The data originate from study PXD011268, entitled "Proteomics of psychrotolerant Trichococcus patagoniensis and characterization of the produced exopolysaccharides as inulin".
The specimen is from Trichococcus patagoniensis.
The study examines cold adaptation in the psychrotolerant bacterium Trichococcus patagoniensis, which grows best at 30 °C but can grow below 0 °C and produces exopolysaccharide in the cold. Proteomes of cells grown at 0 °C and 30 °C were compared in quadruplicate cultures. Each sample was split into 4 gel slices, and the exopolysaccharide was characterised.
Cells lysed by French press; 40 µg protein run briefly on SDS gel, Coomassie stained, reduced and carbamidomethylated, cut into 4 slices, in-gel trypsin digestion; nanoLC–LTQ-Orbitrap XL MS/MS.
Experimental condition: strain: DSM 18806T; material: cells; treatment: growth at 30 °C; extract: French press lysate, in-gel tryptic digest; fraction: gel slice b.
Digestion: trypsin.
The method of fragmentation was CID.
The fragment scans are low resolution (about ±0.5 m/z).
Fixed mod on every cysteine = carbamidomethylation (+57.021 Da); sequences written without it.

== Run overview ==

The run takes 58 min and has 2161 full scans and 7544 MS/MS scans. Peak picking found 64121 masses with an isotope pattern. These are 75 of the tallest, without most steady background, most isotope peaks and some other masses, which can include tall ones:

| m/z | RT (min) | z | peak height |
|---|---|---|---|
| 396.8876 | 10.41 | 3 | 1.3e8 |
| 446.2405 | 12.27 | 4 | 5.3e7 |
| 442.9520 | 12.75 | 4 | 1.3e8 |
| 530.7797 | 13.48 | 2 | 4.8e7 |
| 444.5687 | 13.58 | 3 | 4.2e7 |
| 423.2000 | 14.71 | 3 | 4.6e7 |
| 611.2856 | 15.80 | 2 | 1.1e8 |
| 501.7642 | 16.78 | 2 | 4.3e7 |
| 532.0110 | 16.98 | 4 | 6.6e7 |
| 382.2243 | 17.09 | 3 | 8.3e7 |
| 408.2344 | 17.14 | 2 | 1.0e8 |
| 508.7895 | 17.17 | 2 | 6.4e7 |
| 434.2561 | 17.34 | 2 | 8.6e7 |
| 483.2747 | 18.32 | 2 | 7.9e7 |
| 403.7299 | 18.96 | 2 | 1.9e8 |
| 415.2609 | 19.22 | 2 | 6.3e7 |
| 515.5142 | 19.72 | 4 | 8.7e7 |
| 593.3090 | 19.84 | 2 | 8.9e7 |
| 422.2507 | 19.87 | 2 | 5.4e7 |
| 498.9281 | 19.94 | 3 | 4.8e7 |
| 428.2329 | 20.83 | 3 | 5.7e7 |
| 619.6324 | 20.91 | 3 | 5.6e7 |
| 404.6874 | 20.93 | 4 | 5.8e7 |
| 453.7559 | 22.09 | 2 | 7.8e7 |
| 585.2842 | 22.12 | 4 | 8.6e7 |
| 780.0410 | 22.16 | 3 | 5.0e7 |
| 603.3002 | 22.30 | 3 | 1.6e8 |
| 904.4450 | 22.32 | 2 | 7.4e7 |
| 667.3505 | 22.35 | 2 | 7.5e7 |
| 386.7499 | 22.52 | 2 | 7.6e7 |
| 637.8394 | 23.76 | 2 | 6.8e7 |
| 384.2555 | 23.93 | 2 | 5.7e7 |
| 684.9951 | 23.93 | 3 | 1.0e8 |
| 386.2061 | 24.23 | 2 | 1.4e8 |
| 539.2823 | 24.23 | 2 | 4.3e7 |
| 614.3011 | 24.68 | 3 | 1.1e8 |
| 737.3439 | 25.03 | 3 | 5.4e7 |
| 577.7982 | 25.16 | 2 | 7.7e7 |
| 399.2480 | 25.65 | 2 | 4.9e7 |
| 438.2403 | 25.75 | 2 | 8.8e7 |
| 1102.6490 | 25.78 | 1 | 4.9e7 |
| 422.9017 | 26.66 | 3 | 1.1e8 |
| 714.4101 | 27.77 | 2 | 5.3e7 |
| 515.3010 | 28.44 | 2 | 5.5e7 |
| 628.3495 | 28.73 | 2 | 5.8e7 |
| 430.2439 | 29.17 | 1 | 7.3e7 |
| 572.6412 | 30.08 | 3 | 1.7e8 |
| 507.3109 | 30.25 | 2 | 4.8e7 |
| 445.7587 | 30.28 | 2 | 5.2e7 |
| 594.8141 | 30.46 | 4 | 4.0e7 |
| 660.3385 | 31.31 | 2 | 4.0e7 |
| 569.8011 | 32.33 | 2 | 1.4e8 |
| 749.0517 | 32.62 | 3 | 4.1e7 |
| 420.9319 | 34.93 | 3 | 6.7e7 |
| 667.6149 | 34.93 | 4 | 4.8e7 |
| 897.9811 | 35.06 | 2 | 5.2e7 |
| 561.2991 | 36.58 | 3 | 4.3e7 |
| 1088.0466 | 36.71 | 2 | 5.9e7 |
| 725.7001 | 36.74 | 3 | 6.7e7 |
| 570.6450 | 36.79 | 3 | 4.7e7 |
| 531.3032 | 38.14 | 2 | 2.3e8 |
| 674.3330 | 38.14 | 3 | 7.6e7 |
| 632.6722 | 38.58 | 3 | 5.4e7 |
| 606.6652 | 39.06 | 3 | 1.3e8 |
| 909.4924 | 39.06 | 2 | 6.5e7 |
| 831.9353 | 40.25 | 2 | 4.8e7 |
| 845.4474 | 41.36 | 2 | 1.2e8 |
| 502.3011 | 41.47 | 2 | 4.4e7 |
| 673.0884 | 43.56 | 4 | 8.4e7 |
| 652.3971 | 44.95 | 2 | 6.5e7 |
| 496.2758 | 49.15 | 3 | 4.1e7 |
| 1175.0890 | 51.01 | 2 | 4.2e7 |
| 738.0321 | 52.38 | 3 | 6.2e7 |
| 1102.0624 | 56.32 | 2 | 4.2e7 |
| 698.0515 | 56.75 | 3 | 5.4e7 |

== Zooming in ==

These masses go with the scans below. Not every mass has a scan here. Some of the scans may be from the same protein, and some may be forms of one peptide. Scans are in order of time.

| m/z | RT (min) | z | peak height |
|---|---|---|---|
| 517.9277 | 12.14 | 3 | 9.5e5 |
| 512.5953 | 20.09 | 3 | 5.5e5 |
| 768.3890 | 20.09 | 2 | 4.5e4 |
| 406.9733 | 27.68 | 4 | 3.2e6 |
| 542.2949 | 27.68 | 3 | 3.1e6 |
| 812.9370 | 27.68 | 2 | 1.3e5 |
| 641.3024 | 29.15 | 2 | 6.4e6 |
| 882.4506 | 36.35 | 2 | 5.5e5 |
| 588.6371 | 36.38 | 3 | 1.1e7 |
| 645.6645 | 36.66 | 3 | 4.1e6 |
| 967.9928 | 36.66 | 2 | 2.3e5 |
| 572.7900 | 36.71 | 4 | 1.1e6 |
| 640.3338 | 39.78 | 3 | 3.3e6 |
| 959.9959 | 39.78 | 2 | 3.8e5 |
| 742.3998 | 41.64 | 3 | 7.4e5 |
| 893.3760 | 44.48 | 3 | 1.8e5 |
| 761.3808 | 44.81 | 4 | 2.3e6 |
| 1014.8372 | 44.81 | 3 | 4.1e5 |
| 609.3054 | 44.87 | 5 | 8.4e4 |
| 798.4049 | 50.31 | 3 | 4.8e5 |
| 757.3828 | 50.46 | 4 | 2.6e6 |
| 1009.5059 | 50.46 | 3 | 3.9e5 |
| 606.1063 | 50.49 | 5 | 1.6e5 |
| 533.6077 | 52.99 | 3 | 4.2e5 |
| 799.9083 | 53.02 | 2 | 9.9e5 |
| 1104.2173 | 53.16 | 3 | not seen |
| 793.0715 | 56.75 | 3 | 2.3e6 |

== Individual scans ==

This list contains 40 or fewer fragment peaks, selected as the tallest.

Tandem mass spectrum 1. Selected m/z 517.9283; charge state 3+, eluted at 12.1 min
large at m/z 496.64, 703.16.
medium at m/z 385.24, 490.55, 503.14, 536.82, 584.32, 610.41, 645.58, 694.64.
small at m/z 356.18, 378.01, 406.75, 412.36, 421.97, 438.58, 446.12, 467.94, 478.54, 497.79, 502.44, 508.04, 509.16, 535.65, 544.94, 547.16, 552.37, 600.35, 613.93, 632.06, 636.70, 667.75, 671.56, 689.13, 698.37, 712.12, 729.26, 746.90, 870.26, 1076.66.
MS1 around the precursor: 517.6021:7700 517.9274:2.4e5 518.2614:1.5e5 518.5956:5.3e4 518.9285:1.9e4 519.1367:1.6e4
Peak labels: 446.12 y4, 547.16 y5 +T, 412.36 y7 2+ +M(ox)E, 584.32 y10 2+ +SKE, 698.37 y12 2+ +LD, 385.24 b3 +RLD, 600.35 b5 +SK, 729.26 b6 +E, 438.58 b7 2+ +M(ox), 503.14 b8 2+ +E, 610.41 b10 2+ +TL, 645.58 b11 2+ +A, 703.16 b12 2+ +D, 689.13 y12-H2O 2+, 356.18 b6-H2O 2+, 636.70 b11-H2O 2+, 694.64 b12-H2O 2+ or b12-NH3 2+
Sequence: RLDSKEM(ox)ETLADK
Assignment confidence: 0.99
Source protein: Phosphoenolpyruvate-protein phosphotransferase (C8U37_10192, A0A2T5IR09)

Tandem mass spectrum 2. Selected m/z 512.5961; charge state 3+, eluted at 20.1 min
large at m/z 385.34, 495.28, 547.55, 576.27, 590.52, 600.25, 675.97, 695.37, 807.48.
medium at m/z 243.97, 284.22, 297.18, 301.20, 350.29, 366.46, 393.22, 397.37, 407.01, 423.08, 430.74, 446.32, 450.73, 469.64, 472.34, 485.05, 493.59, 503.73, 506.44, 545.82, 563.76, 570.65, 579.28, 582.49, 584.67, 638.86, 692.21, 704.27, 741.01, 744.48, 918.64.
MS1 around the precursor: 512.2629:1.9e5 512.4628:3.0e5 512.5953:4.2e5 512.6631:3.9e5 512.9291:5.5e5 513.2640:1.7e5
Compared with scan 1, the neutral mass is about 16.00 Da lighter. Recurring here: scan 1's b3, b5, y4 and y5. Moved by the same mass, divided by the ion's charge: scan 1's b7 2+ to 430.74, b8 2+ to 495.28, b12 2+ to 695.37, y10 2+ to 576.27.
Peak labels: 446.32 y4, 547.55 y5 +T, 807.48 y7 +ME, 576.27 y10 2+ +SKE, 423.08 y11 3+ +D, 385.34 b3 +RLD, 472.34 b4 +S, 600.25 b5 +K, 430.74 b7 2+ +EM, 495.28 b8 2+ +E, 545.82 b9 2+ +T, 695.37 b12 2+ +LAD, 582.49 b5-H2O
Sequence: RLDSKEMETLADK
Assignment confidence: 0.99
Source protein: Phosphoenolpyruvate-protein phosphotransferase (C8U37_10192, A0A2T5IR09)

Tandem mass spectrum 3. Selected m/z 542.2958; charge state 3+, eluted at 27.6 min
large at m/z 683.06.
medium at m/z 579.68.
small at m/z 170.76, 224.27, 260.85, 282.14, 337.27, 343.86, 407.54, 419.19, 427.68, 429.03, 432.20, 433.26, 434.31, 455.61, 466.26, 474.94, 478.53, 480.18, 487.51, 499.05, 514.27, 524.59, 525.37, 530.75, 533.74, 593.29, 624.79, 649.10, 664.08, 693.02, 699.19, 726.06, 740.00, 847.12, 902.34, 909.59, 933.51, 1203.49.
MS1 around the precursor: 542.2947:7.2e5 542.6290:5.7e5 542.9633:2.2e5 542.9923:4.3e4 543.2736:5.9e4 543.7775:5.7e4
Peak labels: 432.20 y3 +REK, 337.27 y6 2+ +AGL, 466.26 y8 2+ +EE, 683.06 y12 2+, 260.85 b2 +FL, 740.00 b13 2+
Sequence: FLGFTKEEAGLREK
Assignment confidence: 0.90
Source protein: Peptide chain release factor 1 (prfA, A0A2T5IN49)

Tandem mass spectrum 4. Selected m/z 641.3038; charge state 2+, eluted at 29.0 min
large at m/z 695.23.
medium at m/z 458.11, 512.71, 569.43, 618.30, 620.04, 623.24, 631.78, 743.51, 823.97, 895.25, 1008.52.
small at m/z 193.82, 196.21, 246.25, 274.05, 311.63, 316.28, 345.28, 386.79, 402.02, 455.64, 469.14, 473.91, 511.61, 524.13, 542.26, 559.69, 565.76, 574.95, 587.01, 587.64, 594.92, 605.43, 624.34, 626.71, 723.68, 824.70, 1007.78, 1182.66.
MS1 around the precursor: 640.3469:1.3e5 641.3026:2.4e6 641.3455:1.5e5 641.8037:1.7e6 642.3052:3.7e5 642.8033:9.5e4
Peak labels: 469.14 y3 +M(ox)FR, 695.23 y5 +PE, 823.97 y6 +E, 895.25 y7 +A, 1008.52 y8 +L, 274.05 b2 +IC, 458.11 b4 +LA, 587.01 b5 +E
Sequence: ICLAEPEM(ox)FR
Assignment confidence: 0.99
Source protein: Phosphoenolpyruvate-protein phosphotransferase (C8U37_10192, A0A2T5IR09)

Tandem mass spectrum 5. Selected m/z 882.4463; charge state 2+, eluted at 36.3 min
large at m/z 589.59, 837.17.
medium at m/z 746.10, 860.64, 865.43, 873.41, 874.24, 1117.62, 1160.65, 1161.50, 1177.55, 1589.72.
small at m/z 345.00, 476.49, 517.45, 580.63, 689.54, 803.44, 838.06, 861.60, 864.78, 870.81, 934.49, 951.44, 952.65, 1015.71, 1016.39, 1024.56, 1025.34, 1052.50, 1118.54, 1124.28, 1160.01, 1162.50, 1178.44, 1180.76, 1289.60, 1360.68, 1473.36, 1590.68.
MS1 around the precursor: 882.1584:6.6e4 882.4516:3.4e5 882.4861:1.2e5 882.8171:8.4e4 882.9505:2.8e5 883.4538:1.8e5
Peak labels: 517.45 y4, 951.44 y7 +MFR, 476.49 y7 2+, 1177.55 y9 +PE, 589.59 y9 2+, 689.54 y11 2+ +AE, 746.10 y12 2+ +L, 1589.72 b13, 803.44 y6-NH3, 934.49 y7-NH3, 1160.65 y9-NH3, 1289.60 y10-NH3, 1360.68 y11-NH3, 873.41 parent-H2O 2+, 1161.50 y9-NH3 isotope, 1178.44 y9 isotope, 1590.68 b13 isotope
Sequence: ICLAEPEMFRTQLR
Assignment confidence: 0.90
Source protein: Phosphoenolpyruvate-protein phosphotransferase (C8U37_10192, A0A2T5IR09)

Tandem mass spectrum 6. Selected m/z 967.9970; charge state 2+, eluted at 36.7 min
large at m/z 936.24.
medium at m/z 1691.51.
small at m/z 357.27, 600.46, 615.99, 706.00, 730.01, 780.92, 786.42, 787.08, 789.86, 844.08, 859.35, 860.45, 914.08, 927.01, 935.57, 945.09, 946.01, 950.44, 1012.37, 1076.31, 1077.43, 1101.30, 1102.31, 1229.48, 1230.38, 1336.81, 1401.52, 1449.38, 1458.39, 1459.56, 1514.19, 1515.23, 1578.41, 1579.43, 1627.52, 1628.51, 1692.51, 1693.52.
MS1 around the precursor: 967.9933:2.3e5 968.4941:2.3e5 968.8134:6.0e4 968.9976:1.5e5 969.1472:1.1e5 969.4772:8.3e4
Peak labels: 859.35 y7, 1101.30 y9 +EL, 1229.48 y10 +K, 1401.52 y12 +GD, 1458.39 y13 +G, 786.42 y14 2+ +I, 844.08 y15 2+ +D, 706.00 b7, 1076.31 b10 +KEL, 1449.38 b13 +PYL, 1578.41 b14 +E, 1691.51 b15 +L, 946.01 b9-NH3, 860.45 y7 isotope, 1077.43 b10 isotope, 1102.31 y9 isotope, 1230.38 y10 isotope, 1459.56 y13 isotope, 1579.43 b14 isotope, 1692.51 b15 isotope
Sequence: TM(ox)DIGGDKELPYLELPK
Assignment confidence: 0.99
Source protein: Phosphoenolpyruvate-protein phosphotransferase (C8U37_10192, A0A2T5IR09)

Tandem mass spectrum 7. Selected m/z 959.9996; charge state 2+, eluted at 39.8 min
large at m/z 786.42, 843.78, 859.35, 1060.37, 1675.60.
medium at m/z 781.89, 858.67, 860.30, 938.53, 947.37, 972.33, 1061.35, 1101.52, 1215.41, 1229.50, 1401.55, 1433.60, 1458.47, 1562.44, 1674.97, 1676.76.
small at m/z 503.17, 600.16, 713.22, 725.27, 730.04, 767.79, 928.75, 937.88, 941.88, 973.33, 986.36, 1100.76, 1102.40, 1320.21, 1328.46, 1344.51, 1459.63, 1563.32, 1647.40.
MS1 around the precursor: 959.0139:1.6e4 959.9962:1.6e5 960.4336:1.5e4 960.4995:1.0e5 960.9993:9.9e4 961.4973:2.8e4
Against scan 6, the neutral mass is about 15.99 Da lighter. The peaks in common include scan 6's y7, y9, y10, y12, y13, y14 2+ and y15 2+. Moved by the same mass: that scan's b10 to 1060.37, b13 to 1433.60, b14 to 1562.44, b15 to 1675.60.
Peak labels: 859.35 y7, 972.33 y8 +L, 1101.52 y9 +E, 1229.50 y10 +K, 1344.51 y11 +D, 1401.55 y12 +G, 1458.47 y13 +G, 730.04 y13 2+, 786.42 y14 2+ +I, 843.78 y15 2+ +D, 947.37 b9, 1060.37 b10 +L, 1320.21 b12 +PY, 1433.60 b13 +L, 1562.44 b14 +E, 781.89 b14 2+, 1675.60 b15 +L, 860.30 y7 isotope, 973.33 y8 isotope, 1061.35 b10 isotope, 1102.40 y9 isotope, 1459.63 y13 isotope, 1563.32 b14 isotope, 1676.76 b15 isotope
Sequence: TMDIGGDKELPYLELPK
Assignment confidence: 0.99
Source protein: Phosphoenolpyruvate-protein phosphotransferase (C8U37_10192, A0A2T5IR09)

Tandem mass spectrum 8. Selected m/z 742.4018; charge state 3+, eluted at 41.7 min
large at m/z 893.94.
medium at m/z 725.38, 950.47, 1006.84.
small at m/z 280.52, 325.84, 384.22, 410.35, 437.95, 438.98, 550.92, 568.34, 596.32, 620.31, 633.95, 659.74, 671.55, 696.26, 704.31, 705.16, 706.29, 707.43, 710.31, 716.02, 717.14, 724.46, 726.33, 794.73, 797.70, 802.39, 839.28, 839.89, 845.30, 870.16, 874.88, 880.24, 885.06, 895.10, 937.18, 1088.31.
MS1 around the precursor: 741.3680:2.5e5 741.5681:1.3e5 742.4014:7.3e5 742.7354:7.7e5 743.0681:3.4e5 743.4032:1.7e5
Peak labels: 893.94 y15 2+, 596.32 y15 3+, 950.47 y16 2+ +L, 1006.84 y17 2+ +L, 885.06 y15-H2O 2+, 724.46 a7
Sequence: VLLLPTDPNDDKNIIM(ox)EIR
Assignment confidence: 0.90
Source protein: Peptide chain release factor 1 (prfA, A0A2T5IN49)

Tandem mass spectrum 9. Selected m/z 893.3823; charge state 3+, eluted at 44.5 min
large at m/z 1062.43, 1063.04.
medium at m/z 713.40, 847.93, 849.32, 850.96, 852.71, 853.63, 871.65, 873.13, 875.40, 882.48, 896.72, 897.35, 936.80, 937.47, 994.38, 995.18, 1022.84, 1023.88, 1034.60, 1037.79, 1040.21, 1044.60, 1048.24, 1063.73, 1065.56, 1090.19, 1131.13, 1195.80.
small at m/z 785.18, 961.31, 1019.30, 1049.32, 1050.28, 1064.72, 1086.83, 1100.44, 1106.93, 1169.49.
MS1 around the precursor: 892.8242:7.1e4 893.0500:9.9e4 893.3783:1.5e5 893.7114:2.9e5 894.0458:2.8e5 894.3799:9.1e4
Peak labels: nothing assigned
Sequence: TEFLYMDSSDFPTEDEQFDAYK
Assignment confidence: 0.60
Source protein: Phosphoenolpyruvate-protein phosphotransferase (C8U37_10192, A0A2T5IR09), if the peptide is right

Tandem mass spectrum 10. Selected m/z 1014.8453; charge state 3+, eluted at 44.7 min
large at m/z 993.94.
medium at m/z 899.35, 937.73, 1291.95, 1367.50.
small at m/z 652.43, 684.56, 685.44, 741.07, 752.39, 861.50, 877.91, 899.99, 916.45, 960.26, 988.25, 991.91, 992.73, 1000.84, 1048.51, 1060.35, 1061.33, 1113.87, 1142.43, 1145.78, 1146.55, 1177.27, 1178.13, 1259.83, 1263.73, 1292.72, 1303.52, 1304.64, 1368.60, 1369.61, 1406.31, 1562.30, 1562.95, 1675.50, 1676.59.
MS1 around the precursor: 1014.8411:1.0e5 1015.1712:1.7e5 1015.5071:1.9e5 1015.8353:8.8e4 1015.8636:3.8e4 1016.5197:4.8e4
Relative to scan 7, the neutral mass is about 1123.53 Da heavier. Recurring here: that scan's b10 and b15. Shifted by that mass, divided by the ion's charge: scan 7's y13 2+ to 1291.95 (y22 2+ here).
Peak labels: 752.39 y6, 1142.43 y9 +EM(ox)N, 1367.50 y11 +PK, 684.56 y11 2+, 991.91 y16 2+, 1048.51 y17 2+ +L, 1177.27 y19 2+ +KE, 1291.95 y22 2+ +GGD, 899.35 y23 3+ +I, 937.73 y24 3+ +D, 1060.35 b10, 1675.50 b15, 1303.52 b12-NH3, 1061.33 b10 isotope, 1304.64 b12-NH3 isotope, 1368.60 y11 isotope, 1676.59 b15 isotope
Sequence: TMDIGGDKELPYLELPKEM(ox)NPFLGYR
Assignment confidence: 0.90
Source protein: Phosphoenolpyruvate-protein phosphotransferase (C8U37_10192, A0A2T5IR09)

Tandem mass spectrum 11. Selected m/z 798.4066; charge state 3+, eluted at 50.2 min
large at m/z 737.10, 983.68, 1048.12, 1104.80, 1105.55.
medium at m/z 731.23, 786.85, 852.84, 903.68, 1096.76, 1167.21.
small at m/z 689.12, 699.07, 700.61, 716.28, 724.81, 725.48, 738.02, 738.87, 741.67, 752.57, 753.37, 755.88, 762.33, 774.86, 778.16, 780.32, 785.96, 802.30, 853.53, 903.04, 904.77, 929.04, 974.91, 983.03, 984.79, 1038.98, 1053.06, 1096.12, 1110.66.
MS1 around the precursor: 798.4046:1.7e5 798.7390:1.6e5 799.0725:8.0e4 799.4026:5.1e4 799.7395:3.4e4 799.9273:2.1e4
Peak labels: 852.84 y15 2+, 903.68 y16 2+ +T, 983.68 y17 2+ +C, 1048.12 y18 2+ +E, 1104.80 y19 2+ +N, 737.10 y19 3+, 1038.98 y18-H2O 2+, 731.23 y19-H2O 3+
Sequence: AINECTTVEEVIALVEEM(ox)KAK
Assignment confidence: 0.90
Source protein: Phosphoenolpyruvate-protein phosphotransferase (C8U37_10192, A0A2T5IR09)

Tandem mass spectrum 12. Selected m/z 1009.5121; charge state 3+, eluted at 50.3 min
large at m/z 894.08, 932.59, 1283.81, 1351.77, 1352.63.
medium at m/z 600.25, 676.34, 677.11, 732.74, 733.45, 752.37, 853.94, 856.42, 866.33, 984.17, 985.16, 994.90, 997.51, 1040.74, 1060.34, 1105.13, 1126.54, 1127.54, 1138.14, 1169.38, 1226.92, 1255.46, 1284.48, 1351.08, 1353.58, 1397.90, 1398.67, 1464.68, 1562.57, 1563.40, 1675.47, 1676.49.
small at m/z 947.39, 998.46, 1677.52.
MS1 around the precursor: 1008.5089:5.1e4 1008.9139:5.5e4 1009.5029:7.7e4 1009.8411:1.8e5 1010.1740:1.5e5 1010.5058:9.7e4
Against scan 10, this peptide measures about 16.00 Da lighter. The peaks in common include that scan's b10 and y6. Shifted by that mass, divided by the ion's charge: scan 10's y9 to 1126.54, y11 to 1351.77, y11 2+ to 676.34, y16 2+ to 984.17, y17 2+ to 1040.74.
Peak labels: 752.37 y6, 866.33 y7 +N, 997.51 y8 +M, 1126.54 y9 +E, 1351.77 y11 +PK, 676.34 y11 2+, 1464.68 y12 +L, 853.94 y14 2+ +LE, 984.17 y16 2+ +PY, 1040.74 y17 2+ +L, 1105.13 y18 2+ +E, 1169.38 y19 2+ +K, 1226.92 y20 2+ +D, 1255.46 y21 2+ +G, 1283.81 y22 2+ +G, 856.42 y22 3+, 894.08 y23 3+ +I, 1397.90 y24 2+ +D, 932.59 y24 3+, 947.39 b9, 1060.34 b10 +L, 1562.57 b14, 1138.14 b20 2+, 998.46 y8 isotope, 1127.54 y9 isotope, 1352.63 y11 isotope, 1563.40 b14 isotope
Sequence: TMDIGGDKELPYLELPKEMNPFLGYR
Assignment confidence: 0.99
Source protein: Phosphoenolpyruvate-protein phosphotransferase (C8U37_10192, A0A2T5IR09)

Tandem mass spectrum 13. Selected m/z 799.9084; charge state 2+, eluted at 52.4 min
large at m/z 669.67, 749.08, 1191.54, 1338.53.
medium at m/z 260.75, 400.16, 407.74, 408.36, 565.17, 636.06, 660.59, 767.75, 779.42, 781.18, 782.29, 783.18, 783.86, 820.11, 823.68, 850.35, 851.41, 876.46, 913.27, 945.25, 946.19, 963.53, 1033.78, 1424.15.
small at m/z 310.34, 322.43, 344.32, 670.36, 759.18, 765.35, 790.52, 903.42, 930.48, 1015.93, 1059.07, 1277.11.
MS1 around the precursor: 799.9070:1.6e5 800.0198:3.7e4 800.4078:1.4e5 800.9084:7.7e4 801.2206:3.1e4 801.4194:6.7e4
Peak labels: 565.17 y4, 779.42 y6 +TL, 850.35 y7 +A, 963.53 y8 +I, 1191.54 y10 +PM, 1338.53 y11 +F, 669.67 y11 2+, 260.75 b2 +IM(ox), 408.36 b3 +F, 636.06 b5 +PM, 749.08 b6 +I, 820.11 b7 +A, 903.42 b8-H2O, 851.41 y7 isotope
Sequence: IM(ox)FPMIATLNEFR
Assignment confidence: 0.99
Source protein: Phosphoenolpyruvate-protein phosphotransferase (C8U37_10192, A0A2T5IR09)

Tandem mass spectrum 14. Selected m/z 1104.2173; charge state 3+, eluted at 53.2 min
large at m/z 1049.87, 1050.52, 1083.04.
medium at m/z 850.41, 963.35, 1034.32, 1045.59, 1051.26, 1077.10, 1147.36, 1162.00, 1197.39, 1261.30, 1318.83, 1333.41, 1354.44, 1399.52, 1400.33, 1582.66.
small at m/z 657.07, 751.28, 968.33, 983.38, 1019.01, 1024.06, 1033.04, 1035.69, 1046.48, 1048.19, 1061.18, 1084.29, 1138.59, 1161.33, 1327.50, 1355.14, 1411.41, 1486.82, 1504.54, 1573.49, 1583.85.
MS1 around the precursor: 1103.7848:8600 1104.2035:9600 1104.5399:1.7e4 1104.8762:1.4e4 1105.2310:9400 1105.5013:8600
Peak labels: 751.28 y6, 850.41 y7 +V, 963.35 y8 +L, 1034.32 y9 +A, 1147.36 y10 +I, 1504.54 y13 +EEV, 983.38 y17 2+, 1048.19 y18 2+ +E, 1162.00 y20 2+ +IN, 1197.39 y21 2+ +A, 1261.30 y22 2+ +K, 1318.83 y23 2+ +D, 1354.44 y24 2+ +A, 1061.18 y28 3+, 968.33 b17 2+, 1033.04 b18 2+ +E, 657.07 b6-H2O, 1327.50 b12-H2O, 1024.06 b18-H2O 2+
Sequence: EMETLADKAINECTTVEEVIALVEEM(ox)KAK
Assignment confidence: 0.99
Source protein: Phosphoenolpyruvate-protein phosphotransferase (C8U37_10192, A0A2T5IR09)

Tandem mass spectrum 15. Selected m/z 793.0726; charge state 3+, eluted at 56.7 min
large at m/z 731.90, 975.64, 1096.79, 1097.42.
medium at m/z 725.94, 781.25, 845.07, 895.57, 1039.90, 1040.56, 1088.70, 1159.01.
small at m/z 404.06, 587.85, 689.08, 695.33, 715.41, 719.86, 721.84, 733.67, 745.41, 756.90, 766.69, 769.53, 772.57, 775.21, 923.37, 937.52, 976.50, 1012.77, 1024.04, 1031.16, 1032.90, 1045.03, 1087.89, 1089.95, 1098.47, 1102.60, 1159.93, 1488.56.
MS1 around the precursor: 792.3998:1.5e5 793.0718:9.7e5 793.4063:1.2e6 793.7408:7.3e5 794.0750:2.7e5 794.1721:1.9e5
Compared with scan 11, the neutral mass is about 16.00 Da lighter. Moved by the same mass, divided by the ion's charge: scan 11's y15 2+ to 845.07, y16 2+ to 895.57, y17 2+ to 975.64, y18 2+ to 1039.90, y19 3+ to 731.90.
Peak labels: 845.07 y15 2+, 895.57 y16 2+ +T, 975.64 y17 2+ +C, 1039.90 y18 2+ +E, 1097.42 y19 2+ +N, 731.90 y19 3+, 769.53 y20 3+ +I, 1031.16 y18-H2O 2+, 725.94 y19-H2O 3+
Sequence: AINECTTVEEVIALVEEMKAK
Assignment confidence: 0.90
Source protein: Phosphoenolpyruvate-protein phosphotransferase (C8U37_10192, A0A2T5IR09)

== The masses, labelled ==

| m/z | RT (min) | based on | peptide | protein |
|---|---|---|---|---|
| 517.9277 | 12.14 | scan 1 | RLDSKEM(ox)ETLADK | Phosphoenolpyruvate-protein phosphotransferase (A0A2T5IR09) |
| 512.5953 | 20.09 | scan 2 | RLDSKEMETLADK | Phosphoenolpyruvate-protein phosphotransferase (A0A2T5IR09) |
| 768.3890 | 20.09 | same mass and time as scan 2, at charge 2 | RLDSKEMETLADK | Phosphoenolpyruvate-protein phosphotransferase (A0A2T5IR09) |
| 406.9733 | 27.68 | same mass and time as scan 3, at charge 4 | FLGFTKEEAGLREK | prfA |
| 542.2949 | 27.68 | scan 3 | FLGFTKEEAGLREK | prfA |
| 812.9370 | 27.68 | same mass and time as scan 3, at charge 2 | FLGFTKEEAGLREK | prfA |
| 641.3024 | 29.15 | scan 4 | ICLAEPEM(ox)FR | Phosphoenolpyruvate-protein phosphotransferase (A0A2T5IR09) |
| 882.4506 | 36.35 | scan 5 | ICLAEPEMFRTQLR | Phosphoenolpyruvate-protein phosphotransferase (A0A2T5IR09) |
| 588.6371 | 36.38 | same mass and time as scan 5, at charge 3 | ICLAEPEMFRTQLR | Phosphoenolpyruvate-protein phosphotransferase (A0A2T5IR09) |
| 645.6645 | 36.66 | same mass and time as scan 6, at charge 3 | TM(ox)DIGGDKELPYLELPK | Phosphoenolpyruvate-protein phosphotransferase (A0A2T5IR09) |
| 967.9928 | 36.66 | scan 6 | TM(ox)DIGGDKELPYLELPK | Phosphoenolpyruvate-protein phosphotransferase (A0A2T5IR09) |
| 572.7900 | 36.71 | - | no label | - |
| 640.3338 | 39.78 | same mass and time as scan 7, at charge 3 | TMDIGGDKELPYLELPK | Phosphoenolpyruvate-protein phosphotransferase (A0A2T5IR09) |
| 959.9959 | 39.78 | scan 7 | TMDIGGDKELPYLELPK | Phosphoenolpyruvate-protein phosphotransferase (A0A2T5IR09) |
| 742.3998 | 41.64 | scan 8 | VLLLPTDPNDDKNIIM(ox)EIR | prfA |
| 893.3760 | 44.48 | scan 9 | TEFLYMDSSDFPTEDEQFDAYK (uncertain) | Phosphoenolpyruvate-protein phosphotransferase (A0A2T5IR09), if the peptide is right |
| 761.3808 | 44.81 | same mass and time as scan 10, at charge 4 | TMDIGGDKELPYLELPKEM(ox)NPFLGYR | Phosphoenolpyruvate-protein phosphotransferase (A0A2T5IR09) |
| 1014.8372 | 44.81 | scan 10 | TMDIGGDKELPYLELPKEM(ox)NPFLGYR | Phosphoenolpyruvate-protein phosphotransferase (A0A2T5IR09) |
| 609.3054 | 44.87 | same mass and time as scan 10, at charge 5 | TMDIGGDKELPYLELPKEM(ox)NPFLGYR | Phosphoenolpyruvate-protein phosphotransferase (A0A2T5IR09) |
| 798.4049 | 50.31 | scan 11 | AINECTTVEEVIALVEEM(ox)KAK | Phosphoenolpyruvate-protein phosphotransferase (A0A2T5IR09) |
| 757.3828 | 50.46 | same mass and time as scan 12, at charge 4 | TMDIGGDKELPYLELPKEMNPFLGYR | Phosphoenolpyruvate-protein phosphotransferase (A0A2T5IR09) |
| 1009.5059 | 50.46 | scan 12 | TMDIGGDKELPYLELPKEMNPFLGYR | Phosphoenolpyruvate-protein phosphotransferase (A0A2T5IR09) |
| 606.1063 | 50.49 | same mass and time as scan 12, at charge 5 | TMDIGGDKELPYLELPKEMNPFLGYR | Phosphoenolpyruvate-protein phosphotransferase (A0A2T5IR09) |
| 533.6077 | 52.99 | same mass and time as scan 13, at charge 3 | IM(ox)FPMIATLNEFR | Phosphoenolpyruvate-protein phosphotransferase (A0A2T5IR09) |
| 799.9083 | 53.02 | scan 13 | IM(ox)FPMIATLNEFR | Phosphoenolpyruvate-protein phosphotransferase (A0A2T5IR09) |
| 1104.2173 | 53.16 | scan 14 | EMETLADKAINECTTVEEVIALVEEM(ox)KAK | Phosphoenolpyruvate-protein phosphotransferase (A0A2T5IR09) |
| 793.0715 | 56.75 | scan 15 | AINECTTVEEVIALVEEMKAK | Phosphoenolpyruvate-protein phosphotransferase (A0A2T5IR09) |

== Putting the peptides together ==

- Scans 1, 2, 4, 5, 6, 7, 10, 11, 12, 13, 14 and 15: 8 peptides of Phosphoenolpyruvate-protein phosphotransferase (C8U37_10192, A0A2T5IR09). These scans cover residues 335-360, 364-377, 390-402 and 541-574 of its 577 residues. Scan 9 may belong here too.
- Scans 3 and 8: 2 peptides of Peptide chain release factor 1 (prfA, A0A2T5IN49). These scans cover residues 31-44 and 97-115 of its 359 residues.